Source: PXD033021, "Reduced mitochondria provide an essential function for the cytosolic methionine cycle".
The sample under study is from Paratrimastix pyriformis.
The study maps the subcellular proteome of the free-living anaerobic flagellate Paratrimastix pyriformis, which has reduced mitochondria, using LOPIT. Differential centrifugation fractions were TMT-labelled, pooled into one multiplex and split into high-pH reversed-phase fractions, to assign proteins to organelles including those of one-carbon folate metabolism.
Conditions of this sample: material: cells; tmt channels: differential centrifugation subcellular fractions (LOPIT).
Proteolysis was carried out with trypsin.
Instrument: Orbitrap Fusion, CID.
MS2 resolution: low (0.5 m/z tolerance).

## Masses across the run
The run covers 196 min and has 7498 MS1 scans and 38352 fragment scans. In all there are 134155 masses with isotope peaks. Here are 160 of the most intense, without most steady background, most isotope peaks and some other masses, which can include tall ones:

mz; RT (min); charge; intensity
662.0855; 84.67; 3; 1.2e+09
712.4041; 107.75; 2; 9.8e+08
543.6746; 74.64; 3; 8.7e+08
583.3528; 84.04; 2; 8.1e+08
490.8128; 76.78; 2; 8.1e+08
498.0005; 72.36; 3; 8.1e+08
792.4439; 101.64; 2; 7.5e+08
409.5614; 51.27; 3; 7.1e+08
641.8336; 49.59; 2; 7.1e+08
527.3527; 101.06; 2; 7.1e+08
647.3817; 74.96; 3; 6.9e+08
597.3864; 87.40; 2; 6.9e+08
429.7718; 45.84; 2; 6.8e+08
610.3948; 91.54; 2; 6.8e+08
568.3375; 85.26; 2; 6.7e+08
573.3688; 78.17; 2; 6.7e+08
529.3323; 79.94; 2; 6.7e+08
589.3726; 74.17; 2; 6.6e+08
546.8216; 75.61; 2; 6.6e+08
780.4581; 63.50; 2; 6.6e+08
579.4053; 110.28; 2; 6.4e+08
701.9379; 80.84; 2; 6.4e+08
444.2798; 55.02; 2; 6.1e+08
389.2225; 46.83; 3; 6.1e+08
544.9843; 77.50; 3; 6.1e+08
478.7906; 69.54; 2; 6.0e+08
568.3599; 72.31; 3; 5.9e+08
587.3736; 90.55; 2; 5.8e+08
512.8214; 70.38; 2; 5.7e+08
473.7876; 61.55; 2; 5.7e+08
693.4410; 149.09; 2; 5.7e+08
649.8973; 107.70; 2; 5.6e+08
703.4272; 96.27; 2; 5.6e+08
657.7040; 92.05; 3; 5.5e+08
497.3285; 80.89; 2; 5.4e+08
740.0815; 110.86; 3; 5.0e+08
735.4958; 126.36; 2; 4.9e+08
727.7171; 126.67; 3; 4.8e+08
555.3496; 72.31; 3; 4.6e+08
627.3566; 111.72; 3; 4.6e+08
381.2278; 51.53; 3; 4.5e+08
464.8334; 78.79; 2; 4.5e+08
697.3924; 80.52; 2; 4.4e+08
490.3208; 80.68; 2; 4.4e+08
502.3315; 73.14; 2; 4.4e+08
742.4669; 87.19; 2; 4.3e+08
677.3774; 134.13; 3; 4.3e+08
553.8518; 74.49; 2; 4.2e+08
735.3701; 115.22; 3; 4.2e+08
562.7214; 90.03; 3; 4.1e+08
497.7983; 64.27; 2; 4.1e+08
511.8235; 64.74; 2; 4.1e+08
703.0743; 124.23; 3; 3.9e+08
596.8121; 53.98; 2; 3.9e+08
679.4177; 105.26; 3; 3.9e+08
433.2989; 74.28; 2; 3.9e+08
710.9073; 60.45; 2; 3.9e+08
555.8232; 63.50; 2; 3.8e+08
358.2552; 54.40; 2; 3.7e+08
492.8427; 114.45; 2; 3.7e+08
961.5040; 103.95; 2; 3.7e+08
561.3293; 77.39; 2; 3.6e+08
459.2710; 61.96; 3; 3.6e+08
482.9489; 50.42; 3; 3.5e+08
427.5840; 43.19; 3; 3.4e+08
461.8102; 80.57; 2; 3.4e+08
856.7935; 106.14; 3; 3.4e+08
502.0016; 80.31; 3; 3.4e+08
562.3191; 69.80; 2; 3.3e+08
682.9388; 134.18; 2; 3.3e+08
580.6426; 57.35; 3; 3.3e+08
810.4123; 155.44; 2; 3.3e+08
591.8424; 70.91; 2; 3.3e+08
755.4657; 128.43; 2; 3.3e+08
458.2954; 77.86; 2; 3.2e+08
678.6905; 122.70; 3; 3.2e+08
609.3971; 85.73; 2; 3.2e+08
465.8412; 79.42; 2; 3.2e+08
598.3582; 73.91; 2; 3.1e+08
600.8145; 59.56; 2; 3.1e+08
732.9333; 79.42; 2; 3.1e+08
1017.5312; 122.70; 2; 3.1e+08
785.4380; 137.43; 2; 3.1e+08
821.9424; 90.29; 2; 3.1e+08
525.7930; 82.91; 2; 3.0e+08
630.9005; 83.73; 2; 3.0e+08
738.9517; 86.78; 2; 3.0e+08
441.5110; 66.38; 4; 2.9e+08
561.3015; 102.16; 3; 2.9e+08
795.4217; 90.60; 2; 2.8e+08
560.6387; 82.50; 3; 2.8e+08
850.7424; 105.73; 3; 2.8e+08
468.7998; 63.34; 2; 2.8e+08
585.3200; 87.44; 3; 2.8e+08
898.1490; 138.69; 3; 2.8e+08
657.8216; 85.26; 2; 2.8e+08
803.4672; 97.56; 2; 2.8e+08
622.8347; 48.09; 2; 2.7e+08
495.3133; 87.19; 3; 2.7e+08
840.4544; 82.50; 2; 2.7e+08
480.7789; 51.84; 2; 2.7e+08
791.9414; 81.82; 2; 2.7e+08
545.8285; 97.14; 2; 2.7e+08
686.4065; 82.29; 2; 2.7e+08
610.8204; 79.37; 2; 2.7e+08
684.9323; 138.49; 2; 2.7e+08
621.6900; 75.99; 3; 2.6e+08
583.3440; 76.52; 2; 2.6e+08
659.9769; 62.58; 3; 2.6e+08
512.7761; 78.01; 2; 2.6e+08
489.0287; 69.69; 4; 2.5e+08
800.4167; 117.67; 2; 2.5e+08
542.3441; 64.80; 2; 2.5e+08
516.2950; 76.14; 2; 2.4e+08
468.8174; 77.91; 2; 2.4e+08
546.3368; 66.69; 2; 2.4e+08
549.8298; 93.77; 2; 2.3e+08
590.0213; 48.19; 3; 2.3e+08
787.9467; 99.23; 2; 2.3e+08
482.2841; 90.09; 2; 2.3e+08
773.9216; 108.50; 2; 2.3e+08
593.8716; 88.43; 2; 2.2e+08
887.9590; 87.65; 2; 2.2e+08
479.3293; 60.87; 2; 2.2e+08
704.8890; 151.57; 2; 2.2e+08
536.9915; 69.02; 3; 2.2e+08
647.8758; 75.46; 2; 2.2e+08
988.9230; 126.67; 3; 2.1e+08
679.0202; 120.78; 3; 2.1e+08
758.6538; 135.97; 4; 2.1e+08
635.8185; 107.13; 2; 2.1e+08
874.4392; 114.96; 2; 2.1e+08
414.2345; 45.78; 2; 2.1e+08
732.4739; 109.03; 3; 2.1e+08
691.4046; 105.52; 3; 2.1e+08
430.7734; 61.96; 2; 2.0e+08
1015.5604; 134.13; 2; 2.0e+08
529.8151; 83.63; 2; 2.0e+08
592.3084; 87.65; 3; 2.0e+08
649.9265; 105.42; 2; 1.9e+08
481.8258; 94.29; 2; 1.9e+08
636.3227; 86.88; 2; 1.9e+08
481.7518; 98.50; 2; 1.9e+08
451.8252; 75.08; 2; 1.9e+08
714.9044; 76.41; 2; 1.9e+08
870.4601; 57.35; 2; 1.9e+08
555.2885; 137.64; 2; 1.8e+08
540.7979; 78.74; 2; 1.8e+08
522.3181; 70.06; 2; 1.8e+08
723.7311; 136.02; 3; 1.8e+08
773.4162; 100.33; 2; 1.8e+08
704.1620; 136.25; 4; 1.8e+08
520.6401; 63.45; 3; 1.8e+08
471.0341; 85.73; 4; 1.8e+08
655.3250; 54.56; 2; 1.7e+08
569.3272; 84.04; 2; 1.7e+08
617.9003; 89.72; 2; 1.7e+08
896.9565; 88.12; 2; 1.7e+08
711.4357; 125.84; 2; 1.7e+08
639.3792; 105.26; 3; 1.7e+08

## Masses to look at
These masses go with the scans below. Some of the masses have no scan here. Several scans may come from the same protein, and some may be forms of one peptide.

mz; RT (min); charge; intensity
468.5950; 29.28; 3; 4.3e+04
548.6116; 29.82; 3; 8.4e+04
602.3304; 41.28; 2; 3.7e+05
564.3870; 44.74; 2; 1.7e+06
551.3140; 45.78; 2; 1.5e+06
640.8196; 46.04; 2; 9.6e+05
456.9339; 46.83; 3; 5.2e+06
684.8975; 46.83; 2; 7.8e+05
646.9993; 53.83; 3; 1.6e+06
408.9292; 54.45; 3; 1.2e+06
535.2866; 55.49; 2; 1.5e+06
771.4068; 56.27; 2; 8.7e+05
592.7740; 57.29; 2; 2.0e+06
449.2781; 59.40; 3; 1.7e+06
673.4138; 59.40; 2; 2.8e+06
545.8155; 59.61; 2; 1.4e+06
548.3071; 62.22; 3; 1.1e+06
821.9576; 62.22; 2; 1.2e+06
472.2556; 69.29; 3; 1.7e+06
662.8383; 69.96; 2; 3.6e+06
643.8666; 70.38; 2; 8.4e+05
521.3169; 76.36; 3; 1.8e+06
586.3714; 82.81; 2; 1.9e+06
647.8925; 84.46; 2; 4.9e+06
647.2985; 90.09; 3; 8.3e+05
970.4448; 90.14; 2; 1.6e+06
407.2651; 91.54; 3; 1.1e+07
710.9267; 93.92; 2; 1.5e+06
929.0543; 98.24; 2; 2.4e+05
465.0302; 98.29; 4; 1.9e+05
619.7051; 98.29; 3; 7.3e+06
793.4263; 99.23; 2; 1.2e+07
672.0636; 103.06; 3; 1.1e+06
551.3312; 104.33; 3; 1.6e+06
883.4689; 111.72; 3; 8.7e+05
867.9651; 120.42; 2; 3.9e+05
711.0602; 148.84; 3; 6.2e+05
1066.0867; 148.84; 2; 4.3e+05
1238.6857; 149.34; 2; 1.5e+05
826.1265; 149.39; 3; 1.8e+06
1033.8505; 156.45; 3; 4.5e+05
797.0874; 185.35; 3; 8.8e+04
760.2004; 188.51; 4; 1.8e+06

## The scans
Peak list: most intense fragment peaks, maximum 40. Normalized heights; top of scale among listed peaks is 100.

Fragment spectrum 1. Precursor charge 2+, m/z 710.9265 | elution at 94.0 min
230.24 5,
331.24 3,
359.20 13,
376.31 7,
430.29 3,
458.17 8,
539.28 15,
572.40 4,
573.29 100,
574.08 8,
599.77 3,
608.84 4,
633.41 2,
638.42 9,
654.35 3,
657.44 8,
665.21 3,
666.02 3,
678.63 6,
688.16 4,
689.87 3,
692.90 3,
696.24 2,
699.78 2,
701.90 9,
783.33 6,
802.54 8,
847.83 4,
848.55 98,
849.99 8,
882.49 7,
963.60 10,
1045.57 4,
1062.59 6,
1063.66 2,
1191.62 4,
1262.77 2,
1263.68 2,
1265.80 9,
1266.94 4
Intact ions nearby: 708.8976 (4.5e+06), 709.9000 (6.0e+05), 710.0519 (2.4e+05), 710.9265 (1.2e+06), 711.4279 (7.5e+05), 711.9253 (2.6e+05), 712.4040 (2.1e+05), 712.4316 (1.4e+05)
Ranked matches:
* [TMT6plex]-EVDPIVYK[TMT6plex] (99%)
Assigned peaks:
331.24,a1+
359.20,b1+
376.31,y1+
430.29,a2+
458.17,b2+
539.28,y2+
573.29,b3+
638.42,y3+
701.90,precursor-H2O++
783.33,b5+
848.55,y5+
882.49,b6+
963.60,y6+
1062.59,y7+
1063.66,y7+ 13C

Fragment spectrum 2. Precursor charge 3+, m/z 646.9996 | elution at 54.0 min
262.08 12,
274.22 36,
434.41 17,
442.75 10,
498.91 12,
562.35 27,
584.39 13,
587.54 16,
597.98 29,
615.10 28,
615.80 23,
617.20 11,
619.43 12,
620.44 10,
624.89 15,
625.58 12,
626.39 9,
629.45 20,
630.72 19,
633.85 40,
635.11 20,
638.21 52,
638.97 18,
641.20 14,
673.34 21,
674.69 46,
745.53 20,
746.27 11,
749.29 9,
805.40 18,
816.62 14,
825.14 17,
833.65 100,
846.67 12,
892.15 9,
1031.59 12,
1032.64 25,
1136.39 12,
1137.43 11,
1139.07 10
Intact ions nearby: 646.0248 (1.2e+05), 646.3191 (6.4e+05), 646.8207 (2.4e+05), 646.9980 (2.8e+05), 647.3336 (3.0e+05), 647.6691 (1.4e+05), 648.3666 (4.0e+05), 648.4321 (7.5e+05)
Ranked matches:
* [TMT6plex]-EAQDGHQQAATLADVR (90%)
Assigned peaks:
274.22,y2+
434.41,b6++
562.35,b8++
597.98,b9++
641.20,precursor-H2O+++
673.34,b4+
674.69,y6+
745.53,y7+
816.62,y8+
833.65,b14++

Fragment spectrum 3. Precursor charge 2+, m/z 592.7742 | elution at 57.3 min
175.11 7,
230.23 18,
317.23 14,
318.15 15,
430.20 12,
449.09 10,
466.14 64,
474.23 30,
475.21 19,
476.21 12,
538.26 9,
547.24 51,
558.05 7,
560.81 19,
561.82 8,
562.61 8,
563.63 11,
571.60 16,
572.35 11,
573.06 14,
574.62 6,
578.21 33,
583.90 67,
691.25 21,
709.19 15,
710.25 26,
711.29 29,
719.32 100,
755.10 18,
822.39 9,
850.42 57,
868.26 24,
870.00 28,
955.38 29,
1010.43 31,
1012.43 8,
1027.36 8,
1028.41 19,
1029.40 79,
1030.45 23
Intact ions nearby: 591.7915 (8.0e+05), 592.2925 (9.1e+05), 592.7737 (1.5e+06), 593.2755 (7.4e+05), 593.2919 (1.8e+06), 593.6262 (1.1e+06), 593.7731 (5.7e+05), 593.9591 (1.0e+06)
Ranked matches:
* [TMT6plex]-SLC[Carbamidomethyl]EMC[Carbamidomethyl]R (98%)
Assigned peaks:
175.11,y1+
317.23,b1+
318.15,y2-NH3+
430.20,b2+
449.09,y3-NH3+
466.14,y3+
578.21,y4-NH3+
583.90,precursor-H2O++
719.32,b4+
755.10,y5+
822.39,a5+
850.42,b5+
868.26,y6+
1010.43,b6+

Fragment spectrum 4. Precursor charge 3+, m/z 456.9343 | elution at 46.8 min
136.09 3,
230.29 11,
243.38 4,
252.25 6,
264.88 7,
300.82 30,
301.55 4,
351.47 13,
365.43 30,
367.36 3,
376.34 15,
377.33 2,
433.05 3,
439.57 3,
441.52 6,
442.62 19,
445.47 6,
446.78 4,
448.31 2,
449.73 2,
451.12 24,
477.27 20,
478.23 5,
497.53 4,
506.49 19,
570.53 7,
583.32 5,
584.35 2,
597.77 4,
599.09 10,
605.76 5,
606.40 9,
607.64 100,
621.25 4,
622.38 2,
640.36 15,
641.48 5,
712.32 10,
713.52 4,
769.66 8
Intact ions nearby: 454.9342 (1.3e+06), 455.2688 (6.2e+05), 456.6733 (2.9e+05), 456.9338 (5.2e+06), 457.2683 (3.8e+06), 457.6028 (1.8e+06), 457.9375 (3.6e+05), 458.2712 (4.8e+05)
Ranked matches:
* [TMT6plex]-VRDEYTK[TMT6plex] (99%)
Assigned peaks:
136.09,imm Y
243.38,b2++
300.82,b3++
365.43,b4++
376.34,y1+
377.33,y1+ 13C
442.62,y5++
446.78,b5++
451.12,precursor-H2O+++
477.27,y2+
478.23,y2+ 13C
497.53,b6++
583.32,b3-NH3+
584.35,b3-NH3+ 13C
640.36,y3+
641.48,y3+ 13C
769.66,y4+

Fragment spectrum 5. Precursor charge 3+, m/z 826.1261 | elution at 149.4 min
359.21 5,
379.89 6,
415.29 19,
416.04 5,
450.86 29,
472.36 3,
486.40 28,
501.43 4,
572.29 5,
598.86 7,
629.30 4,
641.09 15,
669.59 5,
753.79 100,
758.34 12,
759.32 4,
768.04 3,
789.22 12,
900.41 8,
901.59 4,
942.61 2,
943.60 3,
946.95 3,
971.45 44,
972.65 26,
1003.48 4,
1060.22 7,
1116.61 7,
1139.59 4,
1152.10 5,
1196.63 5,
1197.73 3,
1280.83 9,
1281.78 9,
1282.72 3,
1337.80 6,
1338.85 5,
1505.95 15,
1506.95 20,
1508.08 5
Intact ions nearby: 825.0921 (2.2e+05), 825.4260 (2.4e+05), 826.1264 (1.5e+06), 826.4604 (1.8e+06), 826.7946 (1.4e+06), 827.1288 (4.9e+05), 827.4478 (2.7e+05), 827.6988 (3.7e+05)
Ranked matches:
* [TMT6plex]-EAAAGEAAAPAGPQLDELLLLAR (99%)
Assigned peaks:
415.29,b7++
450.86,b8++
472.36,y4+
486.40,b9++
501.43,b3+
572.29,b4+
598.86,b12++
629.30,b5+
641.09,y11++
669.59,y12++
753.79,y14++
758.34,b6+
759.32,b6+ 13C
768.04,b15++
789.22,y15++
900.41,b8+
901.59,b8+ 13C
942.61,y8+
946.95,b18++
971.45,b9+
1003.48,b19++
1139.59,b11+
1152.10,b22++
1196.63,b12+
1197.73,b12+ 13C
1280.83,y11+
1281.78,y11+ 13C
1337.80,y12+
1338.85,y12+ 13C
1505.95,y14+

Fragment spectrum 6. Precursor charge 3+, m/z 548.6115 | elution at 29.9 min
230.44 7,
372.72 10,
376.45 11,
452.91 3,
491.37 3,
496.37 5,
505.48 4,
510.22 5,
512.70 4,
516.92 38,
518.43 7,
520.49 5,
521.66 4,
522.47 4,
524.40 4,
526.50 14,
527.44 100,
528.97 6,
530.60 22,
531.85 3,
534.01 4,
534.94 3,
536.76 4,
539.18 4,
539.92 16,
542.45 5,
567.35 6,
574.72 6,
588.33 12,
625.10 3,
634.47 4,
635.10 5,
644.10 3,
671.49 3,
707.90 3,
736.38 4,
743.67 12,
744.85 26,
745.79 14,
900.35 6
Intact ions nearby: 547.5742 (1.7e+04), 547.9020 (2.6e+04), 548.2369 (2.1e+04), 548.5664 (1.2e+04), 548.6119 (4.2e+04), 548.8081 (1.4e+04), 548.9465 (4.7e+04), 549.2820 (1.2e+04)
Ranked matches:
* [TMT6plex]-HEEC[Carbamidomethyl]DRPDK[TMT6plex] (99%)
Assigned peaks:
372.72,y4++
376.45,y1+
491.37,y2+
496.37,b2+
528.97,b6++
588.33,y3+
635.10,b8++
900.35,b5+

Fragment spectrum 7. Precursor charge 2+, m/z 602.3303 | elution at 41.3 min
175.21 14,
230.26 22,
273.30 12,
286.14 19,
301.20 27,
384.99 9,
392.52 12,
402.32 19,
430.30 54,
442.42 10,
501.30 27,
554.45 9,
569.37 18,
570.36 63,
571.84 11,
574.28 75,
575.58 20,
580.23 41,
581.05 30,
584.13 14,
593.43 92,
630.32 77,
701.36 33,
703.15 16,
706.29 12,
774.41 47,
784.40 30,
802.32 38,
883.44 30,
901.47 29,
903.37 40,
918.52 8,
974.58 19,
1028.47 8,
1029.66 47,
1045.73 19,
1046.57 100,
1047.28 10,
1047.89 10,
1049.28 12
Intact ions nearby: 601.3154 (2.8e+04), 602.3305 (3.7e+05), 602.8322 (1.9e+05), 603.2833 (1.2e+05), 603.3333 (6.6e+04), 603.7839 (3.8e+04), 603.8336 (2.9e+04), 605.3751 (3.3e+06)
Ranked matches:
* [TMT6plex]-AEAEATVQR (99%)
Assigned peaks:
175.21,y1+
273.30,a1+
286.14,y2-NH3+
301.20,b1+
402.32,y3+ or a2+
430.30,b2+
501.30,b3+
574.28,y5+
593.43,precursor-H2O++
630.32,b4+
701.36,b5+
774.41,y7+
784.40,b6-H2O+
802.32,b6+
883.44,b7-H2O+
901.47,b7+
903.37,y8+
1029.66,b8+

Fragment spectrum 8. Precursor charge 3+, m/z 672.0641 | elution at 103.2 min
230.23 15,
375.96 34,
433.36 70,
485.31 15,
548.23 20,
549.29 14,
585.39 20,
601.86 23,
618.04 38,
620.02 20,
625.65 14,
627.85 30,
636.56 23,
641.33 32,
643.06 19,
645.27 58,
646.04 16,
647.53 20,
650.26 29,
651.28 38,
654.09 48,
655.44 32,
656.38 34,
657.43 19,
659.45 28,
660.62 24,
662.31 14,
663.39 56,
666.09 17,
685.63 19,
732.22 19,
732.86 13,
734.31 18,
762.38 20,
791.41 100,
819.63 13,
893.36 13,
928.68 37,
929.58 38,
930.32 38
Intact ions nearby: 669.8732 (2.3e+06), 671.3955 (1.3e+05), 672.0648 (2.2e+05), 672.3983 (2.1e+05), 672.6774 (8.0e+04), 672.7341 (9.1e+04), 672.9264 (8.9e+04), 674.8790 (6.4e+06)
Ranked matches:
* [TMT6plex]-FLPRPEVTISPDGK[TMT6plex] (99%)
Assigned peaks:
375.96,y1+
433.36,y2+
485.31,b6++
548.23,y3+
585.39,b8++
636.56,y10++
645.27,y4+
666.09,precursor-H2O+++
685.63,b10++
732.22,y5+
734.31,b11++
791.41,b12++
819.63,y13++

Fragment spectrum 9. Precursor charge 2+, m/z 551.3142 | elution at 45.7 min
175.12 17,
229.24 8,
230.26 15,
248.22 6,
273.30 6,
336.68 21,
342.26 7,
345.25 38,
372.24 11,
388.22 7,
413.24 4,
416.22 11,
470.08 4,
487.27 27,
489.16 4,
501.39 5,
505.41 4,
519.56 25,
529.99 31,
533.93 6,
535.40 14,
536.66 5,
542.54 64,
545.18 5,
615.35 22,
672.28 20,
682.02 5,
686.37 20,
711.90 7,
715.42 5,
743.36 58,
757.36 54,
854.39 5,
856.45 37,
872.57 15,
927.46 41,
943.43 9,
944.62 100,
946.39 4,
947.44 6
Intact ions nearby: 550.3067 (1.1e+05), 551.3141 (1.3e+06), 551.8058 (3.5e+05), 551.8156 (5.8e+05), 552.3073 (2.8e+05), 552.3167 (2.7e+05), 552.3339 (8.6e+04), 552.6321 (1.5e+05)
Ranked matches:
* [TMT6plex]-DAAQGALAR (99%)
Assigned peaks:
175.12,y1+
229.24,y2-NH3+
342.26,y3-NH3+
345.25,b1+
388.22,a2+
413.24,y4-NH3+
416.22,b2+
487.27,b3+ or y5+
542.54,precursor-H2O++
615.35,y6+ or b4+
672.28,b5+
686.37,y7+
715.42,a6+
743.36,b6+
757.36,y8+
856.45,b7+
927.46,b8+

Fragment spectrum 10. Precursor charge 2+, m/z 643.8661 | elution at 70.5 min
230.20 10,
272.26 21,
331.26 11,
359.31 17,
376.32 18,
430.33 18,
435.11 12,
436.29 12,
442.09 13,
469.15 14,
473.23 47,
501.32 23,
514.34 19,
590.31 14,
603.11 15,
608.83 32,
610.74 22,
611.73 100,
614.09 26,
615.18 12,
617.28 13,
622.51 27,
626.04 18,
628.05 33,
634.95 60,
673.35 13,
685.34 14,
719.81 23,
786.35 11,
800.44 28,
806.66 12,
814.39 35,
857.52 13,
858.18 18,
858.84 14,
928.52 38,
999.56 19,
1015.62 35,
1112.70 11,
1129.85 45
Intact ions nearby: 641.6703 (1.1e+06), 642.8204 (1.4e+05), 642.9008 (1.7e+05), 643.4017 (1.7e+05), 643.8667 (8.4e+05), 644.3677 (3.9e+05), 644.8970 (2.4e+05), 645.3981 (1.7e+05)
Ranked matches:
* [TMT6plex]-EAALAEGGALR (99%)
Assigned peaks:
331.26,a1+
359.31,y3+ or b1+
430.33,b2+
473.23,y5+
501.32,b3+
634.95,precursor-H2O++
673.35,y7+
685.34,b5+
786.35,y8+
814.39,b6+
857.52,y9+
928.52,y10+
999.56,b9+
1112.70,b10+

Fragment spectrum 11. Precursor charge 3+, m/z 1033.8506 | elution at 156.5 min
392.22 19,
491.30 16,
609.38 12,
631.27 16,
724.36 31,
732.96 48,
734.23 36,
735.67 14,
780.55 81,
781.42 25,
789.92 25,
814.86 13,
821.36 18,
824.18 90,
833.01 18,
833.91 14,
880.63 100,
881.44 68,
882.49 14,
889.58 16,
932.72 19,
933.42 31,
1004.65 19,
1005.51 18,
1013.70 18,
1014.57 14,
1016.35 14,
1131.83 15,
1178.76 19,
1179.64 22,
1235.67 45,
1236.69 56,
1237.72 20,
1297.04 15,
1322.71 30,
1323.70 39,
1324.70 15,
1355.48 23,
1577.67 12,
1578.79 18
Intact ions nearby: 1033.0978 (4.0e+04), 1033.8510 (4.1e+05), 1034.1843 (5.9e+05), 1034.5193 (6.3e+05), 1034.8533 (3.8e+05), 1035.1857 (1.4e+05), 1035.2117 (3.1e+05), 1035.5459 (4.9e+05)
Ranked matches:
* [TMT6plex]-GMVNPEFTEETLSISGFPLSGSVVC[Carbamidomethyl]GR (90%)
Assigned peaks:
392.22,y3+
491.30,y4+
631.27,b4+
732.96,b11++
734.23,y7+
821.36,y8+
824.18,b13-H2O++
833.01,b13++
880.63,b14-H2O++
889.58,b14++
933.42,y18++ or b15++
1004.65,b7+
1013.70,y10-H2O+
1014.57,y10-H2O+ 13C
1178.76,y11+
1235.67,y12+
1322.71,y13+
1577.67,b12+

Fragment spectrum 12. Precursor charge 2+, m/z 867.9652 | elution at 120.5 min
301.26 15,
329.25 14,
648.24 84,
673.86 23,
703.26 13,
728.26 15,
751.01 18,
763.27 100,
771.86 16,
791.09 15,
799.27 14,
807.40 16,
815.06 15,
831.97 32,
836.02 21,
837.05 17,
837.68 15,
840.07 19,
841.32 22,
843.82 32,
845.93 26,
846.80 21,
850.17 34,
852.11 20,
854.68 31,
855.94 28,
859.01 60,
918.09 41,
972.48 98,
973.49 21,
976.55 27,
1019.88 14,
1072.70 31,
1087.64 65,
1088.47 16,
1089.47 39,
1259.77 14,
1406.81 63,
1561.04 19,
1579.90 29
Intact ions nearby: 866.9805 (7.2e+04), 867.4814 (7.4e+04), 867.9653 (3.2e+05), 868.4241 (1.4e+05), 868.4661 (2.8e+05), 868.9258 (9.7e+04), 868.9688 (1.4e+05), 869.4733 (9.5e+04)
Ranked matches:
* [TMT6plex]-VGFN[Deamidated]DVGGLTEQLR (85%)
Assigned peaks:
301.26,a1+
329.25,b1+
648.24,b4+
763.27,b5+
859.01,precursor-H2O++
972.48,y9+
973.49,y9+ 13C
976.55,b8+
1087.64,y10+
1088.47,y10+ 13C
1089.47,b9+
1406.81,y13+
1561.04,b13+

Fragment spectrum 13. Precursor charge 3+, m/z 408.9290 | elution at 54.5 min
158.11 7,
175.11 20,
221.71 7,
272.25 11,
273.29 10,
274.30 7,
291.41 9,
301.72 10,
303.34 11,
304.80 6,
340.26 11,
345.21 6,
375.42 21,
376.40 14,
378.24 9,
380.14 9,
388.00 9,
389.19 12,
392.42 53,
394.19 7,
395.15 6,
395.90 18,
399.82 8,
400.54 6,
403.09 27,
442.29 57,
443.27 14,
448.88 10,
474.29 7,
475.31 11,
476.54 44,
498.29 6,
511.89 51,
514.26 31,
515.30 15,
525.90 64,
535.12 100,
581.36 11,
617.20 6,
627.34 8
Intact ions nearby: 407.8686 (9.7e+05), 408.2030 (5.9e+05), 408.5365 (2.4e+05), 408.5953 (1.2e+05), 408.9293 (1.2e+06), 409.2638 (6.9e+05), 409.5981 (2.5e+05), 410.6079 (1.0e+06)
Ranked matches:
* [TMT6plex]-VNALRPAVR (99%)
Assigned peaks:
158.11,y1-NH3+
175.11,y1+
221.71,y4++
345.21,y3+
392.42,b5++
403.09,precursor-H2O+++
442.29,y4+
448.88,y8++
476.54,b7++
514.26,b3+
525.90,b8++
627.34,b4+

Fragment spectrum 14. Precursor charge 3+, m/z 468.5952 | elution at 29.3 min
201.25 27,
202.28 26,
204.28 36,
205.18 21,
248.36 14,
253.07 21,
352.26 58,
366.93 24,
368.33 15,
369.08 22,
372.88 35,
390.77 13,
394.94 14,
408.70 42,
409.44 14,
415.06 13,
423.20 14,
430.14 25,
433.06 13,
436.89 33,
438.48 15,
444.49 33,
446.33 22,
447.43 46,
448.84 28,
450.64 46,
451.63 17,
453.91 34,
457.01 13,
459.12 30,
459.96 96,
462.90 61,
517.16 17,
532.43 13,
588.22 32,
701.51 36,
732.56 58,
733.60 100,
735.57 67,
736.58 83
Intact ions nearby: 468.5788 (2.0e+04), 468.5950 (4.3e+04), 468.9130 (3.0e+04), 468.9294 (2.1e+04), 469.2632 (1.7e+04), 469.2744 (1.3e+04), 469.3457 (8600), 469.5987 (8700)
Ranked matches:
* [TMT6plex]-HHAQLAAAAER (99%)
Assigned peaks:
352.26,b4++
408.70,b5++
415.06,y8++
444.49,b6++
446.33,y4+
450.64,y9++
462.90,precursor-H2O+++
517.16,y5+
588.22,y6+
701.51,y7+

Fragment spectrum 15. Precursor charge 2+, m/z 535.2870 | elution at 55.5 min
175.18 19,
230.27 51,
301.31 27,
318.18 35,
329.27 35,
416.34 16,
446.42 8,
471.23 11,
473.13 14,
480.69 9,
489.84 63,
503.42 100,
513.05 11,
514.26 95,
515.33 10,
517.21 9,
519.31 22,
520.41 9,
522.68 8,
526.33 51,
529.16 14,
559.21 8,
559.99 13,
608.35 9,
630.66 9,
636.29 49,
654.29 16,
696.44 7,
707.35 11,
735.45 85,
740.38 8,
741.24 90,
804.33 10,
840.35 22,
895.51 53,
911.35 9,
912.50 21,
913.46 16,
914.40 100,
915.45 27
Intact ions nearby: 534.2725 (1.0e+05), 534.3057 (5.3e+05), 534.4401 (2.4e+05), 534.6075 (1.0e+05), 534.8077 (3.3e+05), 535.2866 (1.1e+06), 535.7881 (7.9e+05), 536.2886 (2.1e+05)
Ranked matches:
* [TMT6plex]-VSGYVC[Carbamidomethyl]R (99%)
Assigned peaks:
175.18,y1+
301.31,a1+
318.18,y2-NH3+
329.27,b1+
416.34,b2+
526.33,precursor-H2O++
608.35,a4+
636.29,b4+
654.29,y5+
735.45,b5+
741.24,y6+
895.51,b6+

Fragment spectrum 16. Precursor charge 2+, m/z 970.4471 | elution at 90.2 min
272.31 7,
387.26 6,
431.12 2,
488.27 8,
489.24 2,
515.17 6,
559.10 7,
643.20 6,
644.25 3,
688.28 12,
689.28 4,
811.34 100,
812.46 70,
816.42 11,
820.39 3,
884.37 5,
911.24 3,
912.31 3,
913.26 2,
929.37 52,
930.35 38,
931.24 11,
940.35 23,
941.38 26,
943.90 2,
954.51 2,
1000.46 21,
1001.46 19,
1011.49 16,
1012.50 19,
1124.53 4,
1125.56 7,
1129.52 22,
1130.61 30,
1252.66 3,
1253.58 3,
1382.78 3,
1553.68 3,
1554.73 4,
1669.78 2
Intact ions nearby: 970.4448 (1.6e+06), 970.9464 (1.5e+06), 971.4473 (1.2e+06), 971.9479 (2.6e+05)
Ranked matches:
* [Acetyl]-MQEGAEQIAEPAQQDPR (99%)
Assigned peaks:
272.31,y2+
387.26,y3+
431.12,b3+
488.27,b4+
489.24,b4+ 13C
515.17,y4+
559.10,b5+
643.20,y5+
644.25,y5+ 13C
688.28,b6+
689.28,b6+ 13C
811.34,y7+
816.42,b7+
911.24,b8-H2O+
929.37,b8+
930.35,b8+ 13C
940.35,y8+
1000.46,b9+
1011.49,y9+
1124.53,y10+
1129.52,b10+
1252.66,y11+
1553.68,b14+

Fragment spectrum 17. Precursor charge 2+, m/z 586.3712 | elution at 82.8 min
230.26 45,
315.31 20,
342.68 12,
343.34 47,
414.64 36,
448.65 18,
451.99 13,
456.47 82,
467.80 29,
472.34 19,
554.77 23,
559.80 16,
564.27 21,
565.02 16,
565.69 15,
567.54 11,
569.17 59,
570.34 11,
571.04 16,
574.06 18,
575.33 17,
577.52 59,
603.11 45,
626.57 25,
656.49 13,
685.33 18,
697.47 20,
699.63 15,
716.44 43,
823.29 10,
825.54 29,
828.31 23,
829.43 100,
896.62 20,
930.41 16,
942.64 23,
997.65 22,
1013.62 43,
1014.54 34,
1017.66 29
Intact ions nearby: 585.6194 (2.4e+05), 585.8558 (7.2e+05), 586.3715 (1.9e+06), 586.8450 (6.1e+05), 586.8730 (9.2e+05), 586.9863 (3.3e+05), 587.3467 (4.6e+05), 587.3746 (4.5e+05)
Ranked matches:
* [TMT6plex]-ILLGAQATR (99%)
Assigned peaks:
315.31,a1+
343.34,b1+
456.47,b2+
569.17,b3+
570.34,b3+ 13C
577.52,precursor-H2O++
603.11,y6+
626.57,b4+
697.47,b5+
716.44,y7+
825.54,b6+
829.43,y8+
896.62,b7+
997.65,b8+

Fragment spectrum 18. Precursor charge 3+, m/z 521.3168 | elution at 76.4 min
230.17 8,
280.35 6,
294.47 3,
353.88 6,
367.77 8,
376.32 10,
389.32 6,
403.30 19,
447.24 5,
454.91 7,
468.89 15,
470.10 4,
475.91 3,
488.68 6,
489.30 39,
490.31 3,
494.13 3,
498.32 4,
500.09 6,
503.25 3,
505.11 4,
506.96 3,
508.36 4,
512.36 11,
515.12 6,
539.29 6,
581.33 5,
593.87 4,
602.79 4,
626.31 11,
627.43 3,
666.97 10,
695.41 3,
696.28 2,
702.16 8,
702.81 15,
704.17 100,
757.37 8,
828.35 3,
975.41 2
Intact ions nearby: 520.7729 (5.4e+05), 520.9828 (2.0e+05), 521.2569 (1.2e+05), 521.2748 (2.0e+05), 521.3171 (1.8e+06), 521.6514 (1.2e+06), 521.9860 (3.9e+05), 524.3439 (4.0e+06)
Ranked matches:
* [TMT6plex]-K[TMT6plex]FAMSYK[TMT6plex] (99%)
Assigned peaks:
367.77,b2++
376.32,y1+
403.30,b3++
468.89,b4++
512.36,b5++
539.29,y2+
593.87,b6++
626.31,y3+
627.43,y3+ 13C
757.37,y4+
828.35,y5+
975.41,y6+

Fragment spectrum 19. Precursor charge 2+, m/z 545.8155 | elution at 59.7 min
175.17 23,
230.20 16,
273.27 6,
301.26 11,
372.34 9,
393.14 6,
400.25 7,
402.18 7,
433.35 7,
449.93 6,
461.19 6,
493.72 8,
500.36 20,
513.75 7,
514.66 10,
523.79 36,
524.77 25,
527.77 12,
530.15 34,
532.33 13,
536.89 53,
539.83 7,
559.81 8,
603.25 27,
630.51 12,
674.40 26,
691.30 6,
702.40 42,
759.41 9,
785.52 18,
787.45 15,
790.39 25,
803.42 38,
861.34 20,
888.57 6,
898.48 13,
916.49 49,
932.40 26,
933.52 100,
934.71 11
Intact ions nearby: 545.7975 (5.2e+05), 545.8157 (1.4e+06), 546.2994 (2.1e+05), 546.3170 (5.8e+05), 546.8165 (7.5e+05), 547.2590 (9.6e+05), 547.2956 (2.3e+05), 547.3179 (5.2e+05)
Ranked matches:
* [TMT6plex]-AC[Carbamidomethyl]AAVTLR (99%)
Assigned peaks:
175.17,y1+
273.27,a1+
301.26,b1+
433.35,a2+
461.19,b2+
532.33,b3+
536.89,precursor-H2O++
603.25,b4+
630.51,y6+
674.40,a5+
702.40,b5+
785.52,b6-H2O+
790.39,y7+
803.42,b6+
888.57,a7+
898.48,b7-H2O+
916.49,b7+

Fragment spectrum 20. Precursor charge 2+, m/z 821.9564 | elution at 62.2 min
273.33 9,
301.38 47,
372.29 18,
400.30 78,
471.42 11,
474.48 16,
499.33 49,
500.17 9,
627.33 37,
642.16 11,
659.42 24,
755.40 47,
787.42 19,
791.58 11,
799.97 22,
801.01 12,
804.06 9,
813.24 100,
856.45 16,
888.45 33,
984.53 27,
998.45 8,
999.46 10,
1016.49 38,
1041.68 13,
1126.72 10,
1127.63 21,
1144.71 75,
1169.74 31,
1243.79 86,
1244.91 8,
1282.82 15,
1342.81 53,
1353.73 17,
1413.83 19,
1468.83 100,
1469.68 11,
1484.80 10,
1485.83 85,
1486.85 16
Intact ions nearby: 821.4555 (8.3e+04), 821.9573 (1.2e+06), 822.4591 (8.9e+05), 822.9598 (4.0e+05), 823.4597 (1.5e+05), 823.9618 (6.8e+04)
Ranked matches:
* [TMT6plex]-AVVQQTQGQLADR (99%)
Assigned peaks:
273.33,a1+
301.38,b1+
372.29,a2+
400.30,b2+
471.42,a3+
474.48,y4+
499.33,b3+
500.17,b3+ 13C
627.33,b4+
659.42,y6+
755.40,b5+
787.42,y7+
813.24,precursor-H2O++
856.45,b6+
888.45,y8+
984.53,b7+
998.45,y9-H2O+
999.46,y9-NH3+
1016.49,y9+
1041.68,b8+
1126.72,y10-H2O+
1127.63,y10-NH3+
1144.71,y10+
1169.74,b9+
1243.79,y11+
1244.91,y11+ 13C
1282.82,b10+
1342.81,y12+
1353.73,b11+
1468.83,b12+
1469.68,b12+ 13C

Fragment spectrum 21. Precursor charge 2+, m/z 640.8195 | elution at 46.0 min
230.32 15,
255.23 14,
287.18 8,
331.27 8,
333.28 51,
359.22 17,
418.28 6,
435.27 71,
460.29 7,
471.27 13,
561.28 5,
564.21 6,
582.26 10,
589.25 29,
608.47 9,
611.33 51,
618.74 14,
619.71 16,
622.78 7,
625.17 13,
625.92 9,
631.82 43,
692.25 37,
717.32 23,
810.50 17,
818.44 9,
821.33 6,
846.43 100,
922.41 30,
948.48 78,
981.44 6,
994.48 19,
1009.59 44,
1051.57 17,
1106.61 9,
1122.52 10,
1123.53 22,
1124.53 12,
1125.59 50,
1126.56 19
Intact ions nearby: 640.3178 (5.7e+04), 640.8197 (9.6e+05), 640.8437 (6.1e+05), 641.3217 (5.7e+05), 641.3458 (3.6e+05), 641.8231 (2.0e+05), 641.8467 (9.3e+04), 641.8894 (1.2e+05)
Ranked matches:
* [TMT6plex]-ETEGAEYPR (99%)
Assigned peaks:
255.23,y2-NH3+
331.27,a1+
359.22,b1+
418.28,y3-NH3+
435.27,y3+
460.29,b2+
561.28,a3+
564.21,y4+
589.25,b3+
631.82,precursor-H2O++
692.25,y6+
717.32,b5+
818.44,a6+
821.33,y7+
846.43,b6+
922.41,y8+
981.44,a7+
1009.59,b7+
1106.61,b8+

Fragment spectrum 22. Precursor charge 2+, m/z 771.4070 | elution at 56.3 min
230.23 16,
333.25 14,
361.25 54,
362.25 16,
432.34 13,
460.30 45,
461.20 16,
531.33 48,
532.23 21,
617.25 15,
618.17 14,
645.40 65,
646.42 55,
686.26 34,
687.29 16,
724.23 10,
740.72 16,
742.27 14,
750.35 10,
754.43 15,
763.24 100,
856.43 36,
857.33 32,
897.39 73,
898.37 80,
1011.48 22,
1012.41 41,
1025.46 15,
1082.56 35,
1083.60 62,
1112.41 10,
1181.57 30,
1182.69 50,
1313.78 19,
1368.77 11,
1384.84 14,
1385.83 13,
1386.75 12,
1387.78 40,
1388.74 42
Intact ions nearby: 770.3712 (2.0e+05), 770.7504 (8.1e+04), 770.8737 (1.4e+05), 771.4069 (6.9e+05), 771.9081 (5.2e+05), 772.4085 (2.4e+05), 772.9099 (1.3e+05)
Ranked matches:
* [TMT6plex]-MVANPNPASQQR (99%)
Assigned peaks:
333.25,a1+
361.25,b1+
362.25,b1+ 13C
432.34,a2+
460.30,b2+
461.20,b2+ 13C
531.33,b3+
532.23,b3+ 13C
645.40,b4+
686.26,y6+
687.29,y6+ 13C
742.27,b5+
763.24,precursor-NH3++
856.43,b6+
897.39,y8+
1011.48,y9+
1082.56,y10+
1181.57,y11+

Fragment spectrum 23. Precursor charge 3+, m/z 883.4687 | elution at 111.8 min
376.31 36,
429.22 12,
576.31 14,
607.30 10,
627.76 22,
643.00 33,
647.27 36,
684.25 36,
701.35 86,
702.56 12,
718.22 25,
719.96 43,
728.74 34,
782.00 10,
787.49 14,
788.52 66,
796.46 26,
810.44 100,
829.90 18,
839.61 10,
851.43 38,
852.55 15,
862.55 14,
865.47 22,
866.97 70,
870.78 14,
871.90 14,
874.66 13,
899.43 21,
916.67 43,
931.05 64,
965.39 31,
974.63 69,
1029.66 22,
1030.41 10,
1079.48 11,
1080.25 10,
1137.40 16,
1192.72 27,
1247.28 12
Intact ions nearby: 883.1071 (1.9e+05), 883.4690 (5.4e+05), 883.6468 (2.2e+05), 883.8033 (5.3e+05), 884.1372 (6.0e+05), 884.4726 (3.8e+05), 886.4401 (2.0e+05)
Ranked matches:
* [TMT6plex]-TATHC[Carbamidomethyl]IWNATAYIQSPIDK[TMT6plex] (99%)
Assigned peaks:
376.31,y1+
607.30,b8++
643.00,b9++
701.35,y4+
719.96,b11-H2O++
728.74,b11++
788.52,y5+
810.44,b12++
866.97,b13++
916.67,y6+
931.05,b14++
974.63,b15++
1029.66,y7+
1079.48,b17++
1137.40,b18++
1192.72,y8+

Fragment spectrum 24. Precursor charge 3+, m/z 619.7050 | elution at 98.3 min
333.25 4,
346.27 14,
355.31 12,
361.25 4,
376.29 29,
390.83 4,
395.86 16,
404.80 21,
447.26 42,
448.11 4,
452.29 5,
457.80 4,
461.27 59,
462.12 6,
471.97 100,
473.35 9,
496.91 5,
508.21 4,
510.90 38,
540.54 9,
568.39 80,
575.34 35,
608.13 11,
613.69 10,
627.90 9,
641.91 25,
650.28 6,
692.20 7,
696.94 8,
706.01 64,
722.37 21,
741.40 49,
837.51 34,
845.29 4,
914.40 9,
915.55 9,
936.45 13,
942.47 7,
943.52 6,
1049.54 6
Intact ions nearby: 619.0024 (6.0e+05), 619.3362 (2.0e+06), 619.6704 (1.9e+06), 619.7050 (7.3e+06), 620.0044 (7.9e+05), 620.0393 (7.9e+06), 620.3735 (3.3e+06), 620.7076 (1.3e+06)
Ranked matches:
* [TMT6plex]-AAVHTVLVDFQAK[TMT6plex] (99%)
Assigned peaks:
346.27,b5-H2O++
355.31,b5++
376.29,y1+
395.86,b6-H2O++
404.80,b6++
447.26,y2+
448.11,y2+ 13C
452.29,b7-H2O++
461.27,b7++
510.90,b8++
568.39,b9++
575.34,y3+
613.69,precursor-H2O+++
641.91,b10++
696.94,b11-H2O++
706.01,b11++
722.37,y4+
741.40,b12++
837.51,y5+
936.45,y6+
1049.54,y7+

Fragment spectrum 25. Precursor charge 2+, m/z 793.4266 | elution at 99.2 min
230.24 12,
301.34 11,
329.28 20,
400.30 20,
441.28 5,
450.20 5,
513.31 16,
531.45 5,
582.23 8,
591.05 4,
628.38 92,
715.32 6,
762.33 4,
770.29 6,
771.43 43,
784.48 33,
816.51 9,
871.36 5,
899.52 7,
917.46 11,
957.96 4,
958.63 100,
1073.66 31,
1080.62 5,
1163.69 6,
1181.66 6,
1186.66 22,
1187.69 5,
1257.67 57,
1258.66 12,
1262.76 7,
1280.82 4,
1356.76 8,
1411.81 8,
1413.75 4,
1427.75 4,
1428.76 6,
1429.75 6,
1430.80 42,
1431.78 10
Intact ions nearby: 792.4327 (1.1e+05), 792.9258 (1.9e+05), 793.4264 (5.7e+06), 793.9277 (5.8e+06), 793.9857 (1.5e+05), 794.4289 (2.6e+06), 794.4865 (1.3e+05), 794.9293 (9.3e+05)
Ranked matches:
* [TMT6plex]-VALDSTTYTVMR (99%)
Assigned peaks:
301.34,a1+
329.28,b1+
400.30,b2+
513.31,b3+
628.38,b4+
715.32,b5+
770.29,y6+
784.48,precursor-H2O++
816.51,b6+
871.36,y7+
899.52,b7-H2O+
917.46,b7+
958.63,y8+
1073.66,y9+
1080.62,b8+
1163.69,b9-H2O+
1181.66,b9+
1186.66,y10+
1187.69,y10+ 13C
1257.67,y11+
1258.66,y11+ 13C
1262.76,b10-H2O+
1280.82,b10+
1411.81,b11+

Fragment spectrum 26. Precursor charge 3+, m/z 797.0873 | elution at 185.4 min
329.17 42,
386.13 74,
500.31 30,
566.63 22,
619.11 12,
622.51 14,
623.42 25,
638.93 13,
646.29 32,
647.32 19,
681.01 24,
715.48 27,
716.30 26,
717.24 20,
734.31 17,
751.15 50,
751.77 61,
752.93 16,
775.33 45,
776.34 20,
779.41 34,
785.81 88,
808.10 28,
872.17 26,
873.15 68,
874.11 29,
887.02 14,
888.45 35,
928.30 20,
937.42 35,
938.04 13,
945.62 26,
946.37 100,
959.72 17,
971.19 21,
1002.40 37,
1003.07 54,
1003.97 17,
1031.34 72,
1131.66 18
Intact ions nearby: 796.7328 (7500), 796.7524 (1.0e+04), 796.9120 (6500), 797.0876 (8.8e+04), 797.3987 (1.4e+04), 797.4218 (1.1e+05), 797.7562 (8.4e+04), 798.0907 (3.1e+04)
Ranked matches:
* [TMT6plex]-TELTNEDVIDAALEFLGGPR (90%)
Assigned peaks:
329.17,y3+
386.13,y4+
646.29,y6+
751.77,b12++
775.33,y7+
776.34,y7+ 13C
808.10,b13++
888.45,y8+
946.37,b15++
1002.40,b16++
1031.34,b17++

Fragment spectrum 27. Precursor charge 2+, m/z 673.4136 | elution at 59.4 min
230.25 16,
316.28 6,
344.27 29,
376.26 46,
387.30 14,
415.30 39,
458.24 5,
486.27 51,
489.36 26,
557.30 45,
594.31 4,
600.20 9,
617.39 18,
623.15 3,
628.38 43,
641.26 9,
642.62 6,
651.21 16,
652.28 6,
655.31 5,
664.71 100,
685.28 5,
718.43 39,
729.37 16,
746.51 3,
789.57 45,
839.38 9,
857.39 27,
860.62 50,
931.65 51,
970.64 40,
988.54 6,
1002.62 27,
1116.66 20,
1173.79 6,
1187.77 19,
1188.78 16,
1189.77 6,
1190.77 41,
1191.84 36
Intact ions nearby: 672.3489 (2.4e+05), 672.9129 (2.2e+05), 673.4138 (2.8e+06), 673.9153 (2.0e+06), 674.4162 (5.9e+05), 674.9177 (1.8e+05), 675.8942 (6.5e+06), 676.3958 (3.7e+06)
Ranked matches:
* [TMT6plex]-NAAAATQIK[TMT6plex] (99%)
Assigned peaks:
316.28,a1+
344.27,b1+
376.26,y1+
387.30,a2+
415.30,b2+
458.24,a3+
486.27,b3+
489.36,y2+
557.30,b4+
617.39,y3+
628.38,b5+
664.71,precursor-H2O++
718.43,y4+
729.37,b6+
789.57,y5+
839.38,b7-H2O+
857.39,b7+
860.62,y6+
931.65,y7+
970.64,b8+
1002.62,y8+

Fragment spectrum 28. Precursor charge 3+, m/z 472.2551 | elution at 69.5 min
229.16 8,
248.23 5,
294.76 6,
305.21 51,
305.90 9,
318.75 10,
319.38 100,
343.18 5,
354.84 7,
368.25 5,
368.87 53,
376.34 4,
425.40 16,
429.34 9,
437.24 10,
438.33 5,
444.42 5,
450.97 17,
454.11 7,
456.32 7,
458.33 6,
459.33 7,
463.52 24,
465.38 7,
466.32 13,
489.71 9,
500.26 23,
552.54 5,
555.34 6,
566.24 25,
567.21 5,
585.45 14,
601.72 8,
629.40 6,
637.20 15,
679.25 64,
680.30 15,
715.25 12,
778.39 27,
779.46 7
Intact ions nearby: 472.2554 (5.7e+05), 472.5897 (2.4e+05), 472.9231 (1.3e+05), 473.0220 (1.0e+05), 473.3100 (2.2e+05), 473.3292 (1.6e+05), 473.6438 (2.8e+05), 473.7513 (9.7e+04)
Ranked matches:
* [TMT6plex]-AQAHVLEMMR (99%)
Assigned peaks:
305.90,y2+ or y7+++
319.38,b4++
368.87,b5++
425.40,b6++
429.34,b2+
437.24,y3+
458.33,y7++
466.32,precursor-H2O+++
489.71,b7++
500.26,b3+
555.34,b8++
566.24,y4+
567.21,y4+ 13C
637.20,b4+
679.25,y5+
680.30,y5+ 13C
778.39,y6+
779.46,y6+ 13C

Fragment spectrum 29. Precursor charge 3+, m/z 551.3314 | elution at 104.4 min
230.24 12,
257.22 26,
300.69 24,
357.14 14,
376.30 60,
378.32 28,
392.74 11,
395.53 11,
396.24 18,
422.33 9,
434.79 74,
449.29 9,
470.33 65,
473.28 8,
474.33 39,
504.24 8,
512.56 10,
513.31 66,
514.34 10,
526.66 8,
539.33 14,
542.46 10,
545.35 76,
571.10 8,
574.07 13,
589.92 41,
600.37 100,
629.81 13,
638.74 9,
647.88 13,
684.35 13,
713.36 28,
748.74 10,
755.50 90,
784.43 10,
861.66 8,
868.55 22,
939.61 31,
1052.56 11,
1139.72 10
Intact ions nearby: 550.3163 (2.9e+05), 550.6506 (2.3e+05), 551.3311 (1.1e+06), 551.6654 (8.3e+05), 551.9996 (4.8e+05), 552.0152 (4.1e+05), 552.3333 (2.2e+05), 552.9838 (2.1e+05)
Ranked matches:
* [TMT6plex]-EDPLALALSHK[TMT6plex] (99%)
Assigned peaks:
257.22,y2++
300.69,y3++
376.30,y1+
378.32,b5++
392.74,y5++
434.79,b6++
449.29,y6++
470.33,b7++
474.33,b2+
513.31,y2+
514.34,y2+ 13C
526.66,b8++
545.35,precursor-H2O+++
589.92,y9++
600.37,y3+
629.81,b10-H2O++
638.74,b10++ or y10-H2O++
647.88,y10++
684.35,b4+
713.36,y4+
755.50,b5+
784.43,y5+
868.55,b6+
939.61,b7+
1052.56,b8+
1139.72,b9+

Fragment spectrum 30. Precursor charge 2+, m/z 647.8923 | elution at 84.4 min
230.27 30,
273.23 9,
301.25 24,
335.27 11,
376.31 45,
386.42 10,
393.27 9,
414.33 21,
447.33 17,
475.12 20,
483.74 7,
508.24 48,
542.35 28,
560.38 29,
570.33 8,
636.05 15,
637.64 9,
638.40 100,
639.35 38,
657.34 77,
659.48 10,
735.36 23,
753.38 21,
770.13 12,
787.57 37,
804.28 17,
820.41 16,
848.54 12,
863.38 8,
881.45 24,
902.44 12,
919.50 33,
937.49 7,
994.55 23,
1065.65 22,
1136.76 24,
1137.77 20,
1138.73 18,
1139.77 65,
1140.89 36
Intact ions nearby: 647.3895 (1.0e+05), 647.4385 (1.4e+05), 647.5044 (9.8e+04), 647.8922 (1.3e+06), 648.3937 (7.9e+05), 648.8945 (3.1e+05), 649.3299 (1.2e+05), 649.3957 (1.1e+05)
Ranked matches:
* [TMT6plex]-ALQDYVK[TMT6plex] (99%)
Assigned peaks:
273.23,a1+
301.25,b1+
376.31,y1+
386.42,a2+
414.33,b2+
542.35,b3+
638.40,y3+
657.34,b4+
735.36,y4-H2O+
753.38,y4+
820.41,b5+
863.38,y5-H2O+
881.45,y5+
902.44,b6-NH3+
919.50,b6+
994.55,y6+

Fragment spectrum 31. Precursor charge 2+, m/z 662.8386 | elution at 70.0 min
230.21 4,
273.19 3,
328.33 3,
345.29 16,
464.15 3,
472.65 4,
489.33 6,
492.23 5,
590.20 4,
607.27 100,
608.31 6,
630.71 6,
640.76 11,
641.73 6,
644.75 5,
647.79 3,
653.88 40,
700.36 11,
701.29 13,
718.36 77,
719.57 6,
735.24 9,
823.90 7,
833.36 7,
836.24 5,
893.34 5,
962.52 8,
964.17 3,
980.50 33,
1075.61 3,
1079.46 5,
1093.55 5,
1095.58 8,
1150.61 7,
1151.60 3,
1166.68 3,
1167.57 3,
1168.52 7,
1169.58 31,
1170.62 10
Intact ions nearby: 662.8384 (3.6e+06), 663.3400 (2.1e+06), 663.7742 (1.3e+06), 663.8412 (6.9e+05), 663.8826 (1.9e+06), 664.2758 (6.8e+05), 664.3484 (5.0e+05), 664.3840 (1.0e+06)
Ranked matches:
* [TMT6plex]-DFDQTGSLGR (99%)
Assigned peaks:
345.29,y3+ or b1+
489.33,y5+
492.23,b2+
607.27,b3+
608.31,b3+ 13C
653.88,precursor-H2O++
700.36,y7-H2O+
701.29,y7-NH3+
718.36,y7+
735.24,b4+
833.36,y8+
893.34,b6+
980.50,y9+
1075.61,b8-H2O+
1093.55,b8+
1150.61,b9+
1151.60,b9+ 13C

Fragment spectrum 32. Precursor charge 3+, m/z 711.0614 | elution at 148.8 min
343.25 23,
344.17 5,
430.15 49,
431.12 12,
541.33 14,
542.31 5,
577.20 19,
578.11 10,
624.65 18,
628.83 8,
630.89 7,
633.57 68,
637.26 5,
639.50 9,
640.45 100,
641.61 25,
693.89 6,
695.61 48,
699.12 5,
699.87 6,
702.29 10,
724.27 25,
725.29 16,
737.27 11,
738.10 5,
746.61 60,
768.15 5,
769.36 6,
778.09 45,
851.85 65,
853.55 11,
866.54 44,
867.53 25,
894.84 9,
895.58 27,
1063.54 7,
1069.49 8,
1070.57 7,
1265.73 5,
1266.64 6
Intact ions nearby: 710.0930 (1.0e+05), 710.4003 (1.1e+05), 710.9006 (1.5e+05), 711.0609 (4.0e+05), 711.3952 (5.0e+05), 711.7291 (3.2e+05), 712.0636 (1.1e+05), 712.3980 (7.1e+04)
Ranked matches:
* [TMT6plex]-LVVVPEPVDTEFFSPAR (99%)
Assigned peaks:
343.25,y3+ or b1+
430.15,y4+
431.12,y4+ 13C
541.33,b3+
542.31,b3+ 13C
577.20,y5+
630.89,b10-H2O++
633.57,y11++
640.45,b4+
641.61,b4+ 13C
695.61,b11-H2O++
724.27,y6+
725.29,y6+ 13C
737.27,y13-H2O++ or b5+
746.61,y13++
778.09,b12++
851.85,b13++
853.55,y7+
866.54,b6+
867.53,b6+ 13C
894.84,y16++ or b14++
1069.49,y9+
1070.57,y9+ 13C
1265.73,y11+

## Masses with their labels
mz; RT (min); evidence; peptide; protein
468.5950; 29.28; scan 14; [TMT6plex]-HHAQLAAAAER; Signal recognition particle subunit SRP68 (A0ABQ8U6U6)
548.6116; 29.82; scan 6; [TMT6plex]-HEEC[Carbamidomethyl]DRPDK[TMT6plex]; Signal recognition particle subunit SRP68 (A0ABQ8U6U6)
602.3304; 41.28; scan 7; [TMT6plex]-AEAEATVQR; Uncharacterized protein (A0ABQ8UZ97)
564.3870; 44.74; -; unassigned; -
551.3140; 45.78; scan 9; [TMT6plex]-DAAQGALAR; Uncharacterized protein (A0ABQ8UZ97)
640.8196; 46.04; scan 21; [TMT6plex]-ETEGAEYPR; Uncharacterized protein (A0ABQ8UN42)
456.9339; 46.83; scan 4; [TMT6plex]-VRDEYTK[TMT6plex]; 26S proteasome regulatory subunit S10B B (A0ABQ8UMN2)
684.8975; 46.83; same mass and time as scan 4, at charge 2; [TMT6plex]-VRDEYTK[TMT6plex]; 26S proteasome regulatory subunit S10B B (A0ABQ8UMN2)
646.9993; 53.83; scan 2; [TMT6plex]-EAQDGHQQAATLADVR; Uncharacterized protein (A0ABQ8UZ97)
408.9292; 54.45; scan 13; [TMT6plex]-VNALRPAVR; Uncharacterized protein (A0ABQ8UN42)
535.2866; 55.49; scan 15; [TMT6plex]-VSGYVC[Carbamidomethyl]R; Uncharacterized protein (A0ABQ8UN42)
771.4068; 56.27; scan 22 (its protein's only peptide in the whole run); [TMT6plex]-MVANPNPASQQR; Uncharacterized protein (A0ABQ8ULP2) (rests on one peptide)
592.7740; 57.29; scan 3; [TMT6plex]-SLC[Carbamidomethyl]EMC[Carbamidomethyl]R; Uncharacterized protein (A0ABQ8UN42)
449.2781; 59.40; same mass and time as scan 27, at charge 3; [TMT6plex]-NAAAATQIK[TMT6plex]; Signal recognition particle subunit SRP68 (A0ABQ8U6U6)
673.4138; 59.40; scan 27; [TMT6plex]-NAAAATQIK[TMT6plex]; Signal recognition particle subunit SRP68 (A0ABQ8U6U6)
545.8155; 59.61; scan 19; [TMT6plex]-AC[Carbamidomethyl]AAVTLR; Uncharacterized protein (A0ABQ8UZ97)
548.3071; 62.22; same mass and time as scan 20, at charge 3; [TMT6plex]-AVVQQTQGQLADR; Uncharacterized protein (A0ABQ8UZ97)
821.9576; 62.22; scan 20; [TMT6plex]-AVVQQTQGQLADR; Uncharacterized protein (A0ABQ8UZ97)
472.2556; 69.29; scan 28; [TMT6plex]-AQAHVLEMMR; Uncharacterized protein (A0ABQ8UZ97)
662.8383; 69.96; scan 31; [TMT6plex]-DFDQTGSLGR; Uncharacterized protein (A0ABQ8UN42)
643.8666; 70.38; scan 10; [TMT6plex]-EAALAEGGALR; Uncharacterized protein (A0ABQ8UZ97)
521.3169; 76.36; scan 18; [TMT6plex]-K[TMT6plex]FAMSYK[TMT6plex]; Ribosomal RNA small subunit methyltransferase NEP1 (A0ABQ8UUT8)
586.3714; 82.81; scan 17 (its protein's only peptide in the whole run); [TMT6plex]-ILLGAQATR; Tenascin (A0ABQ8UTV5) (rests on one peptide)
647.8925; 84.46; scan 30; [TMT6plex]-ALQDYVK[TMT6plex]; Signal recognition particle subunit SRP68 (A0ABQ8U6U6)
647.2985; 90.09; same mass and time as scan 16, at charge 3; [Acetyl]-MQEGAEQIAEPAQQDPR; Ribosomal RNA small subunit methyltransferase NEP1 (A0ABQ8UUT8)
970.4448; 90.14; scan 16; [Acetyl]-MQEGAEQIAEPAQQDPR; Ribosomal RNA small subunit methyltransferase NEP1 (A0ABQ8UUT8)
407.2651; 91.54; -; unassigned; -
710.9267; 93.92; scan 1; [TMT6plex]-EVDPIVYK[TMT6plex]; 26S proteasome regulatory subunit S10B B (A0ABQ8UMN2)
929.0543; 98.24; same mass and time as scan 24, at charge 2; [TMT6plex]-AAVHTVLVDFQAK[TMT6plex]; Signal recognition particle subunit SRP68 (A0ABQ8U6U6)
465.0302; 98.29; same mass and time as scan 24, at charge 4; [TMT6plex]-AAVHTVLVDFQAK[TMT6plex]; Signal recognition particle subunit SRP68 (A0ABQ8U6U6)
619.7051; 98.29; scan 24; [TMT6plex]-AAVHTVLVDFQAK[TMT6plex]; Signal recognition particle subunit SRP68 (A0ABQ8U6U6)
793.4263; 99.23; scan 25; [TMT6plex]-VALDSTTYTVMR; 26S proteasome regulatory subunit S10B B (A0ABQ8UMN2)
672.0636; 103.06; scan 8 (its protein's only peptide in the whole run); [TMT6plex]-FLPRPEVTISPDGK[TMT6plex]; F-box domain-containing protein (A0ABQ8UC04) (rests on one peptide)
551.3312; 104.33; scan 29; [TMT6plex]-EDPLALALSHK[TMT6plex]; Uncharacterized protein (A0ABQ8UN42)
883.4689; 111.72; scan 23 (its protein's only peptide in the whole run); [TMT6plex]-TATHC[Carbamidomethyl]IWNATAYIQSPIDK[TMT6plex]; protein-tyrosine-phosphatase (A0ABQ8UDJ4) (rests on one peptide)
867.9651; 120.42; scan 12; [TMT6plex]-VGFN[Deamidated]DVGGLTEQLR; 26S proteasome regulatory subunit S10B B (A0ABQ8UMN2)
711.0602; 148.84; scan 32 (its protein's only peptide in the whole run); [TMT6plex]-LVVVPEPVDTEFFSPAR; Glycosyltransferase (A0ABQ8UEB7) (rests on one peptide)
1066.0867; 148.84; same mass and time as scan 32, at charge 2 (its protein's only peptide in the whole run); [TMT6plex]-LVVVPEPVDTEFFSPAR; Glycosyltransferase (A0ABQ8UEB7) (rests on one peptide)
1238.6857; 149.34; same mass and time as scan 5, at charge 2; [TMT6plex]-EAAAGEAAAPAGPQLDELLLLAR; Signal recognition particle subunit SRP68 (A0ABQ8U6U6)
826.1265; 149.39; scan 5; [TMT6plex]-EAAAGEAAAPAGPQLDELLLLAR; Signal recognition particle subunit SRP68 (A0ABQ8U6U6)
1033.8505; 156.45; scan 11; [TMT6plex]-GMVNPEFTEETLSISGFPLSGSVVC[Carbamidomethyl]GR; Ribosomal RNA small subunit methyltransferase NEP1 (A0ABQ8UUT8)
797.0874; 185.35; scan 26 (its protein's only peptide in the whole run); [TMT6plex]-TELTNEDVIDAALEFLGGPR; 3'-5' exonuclease (A0ABQ8UII9) (rests on one peptide)
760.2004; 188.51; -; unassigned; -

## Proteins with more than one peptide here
- Scans 1, 4, 12 and 25: 4 peptides of 26S proteasome regulatory subunit S10B B (PAPYR_4116, A0ABQ8UMN2). These scans cover residues 8-14, 98-109, 114-121 and 130-143 of its 389 residues.
- Scans 2, 7, 9, 10, 19, 20 and 28: 7 peptides of Uncharacterized protein (PAPYR_341, A0ABQ8UZ97). These scans cover residues 409-417, 423-431, 606-621, 893-902, 1033-1040, 1146-1158 and 1205-1215 of its 1554 residues.
- Scans 3, 13, 15, 21, 29 and 31: 6 peptides of Uncharacterized protein (PAPYR_3244, A0ABQ8UN42). These scans cover residues 46-55, 126-134, 267-273, 390-400, 894-900 and 1060-1068 of its 1155 residues.
- Scans 5, 6, 14, 24, 27 and 30: 6 peptides of Signal recognition particle subunit SRP68 (PAPYR_11330, A0ABQ8U6U6). These scans cover residues 244-256, 349-355, 417-439, 561-569, 589-599 and 676-684 of its 838 residues.
- Scans 11, 16 and 18: 3 peptides of Ribosomal RNA small subunit methyltransferase NEP1 (PAPYR_2364, A0ABQ8UUT8). These scans cover residues 1-17, 154-160 and 190-216 of its 228 residues.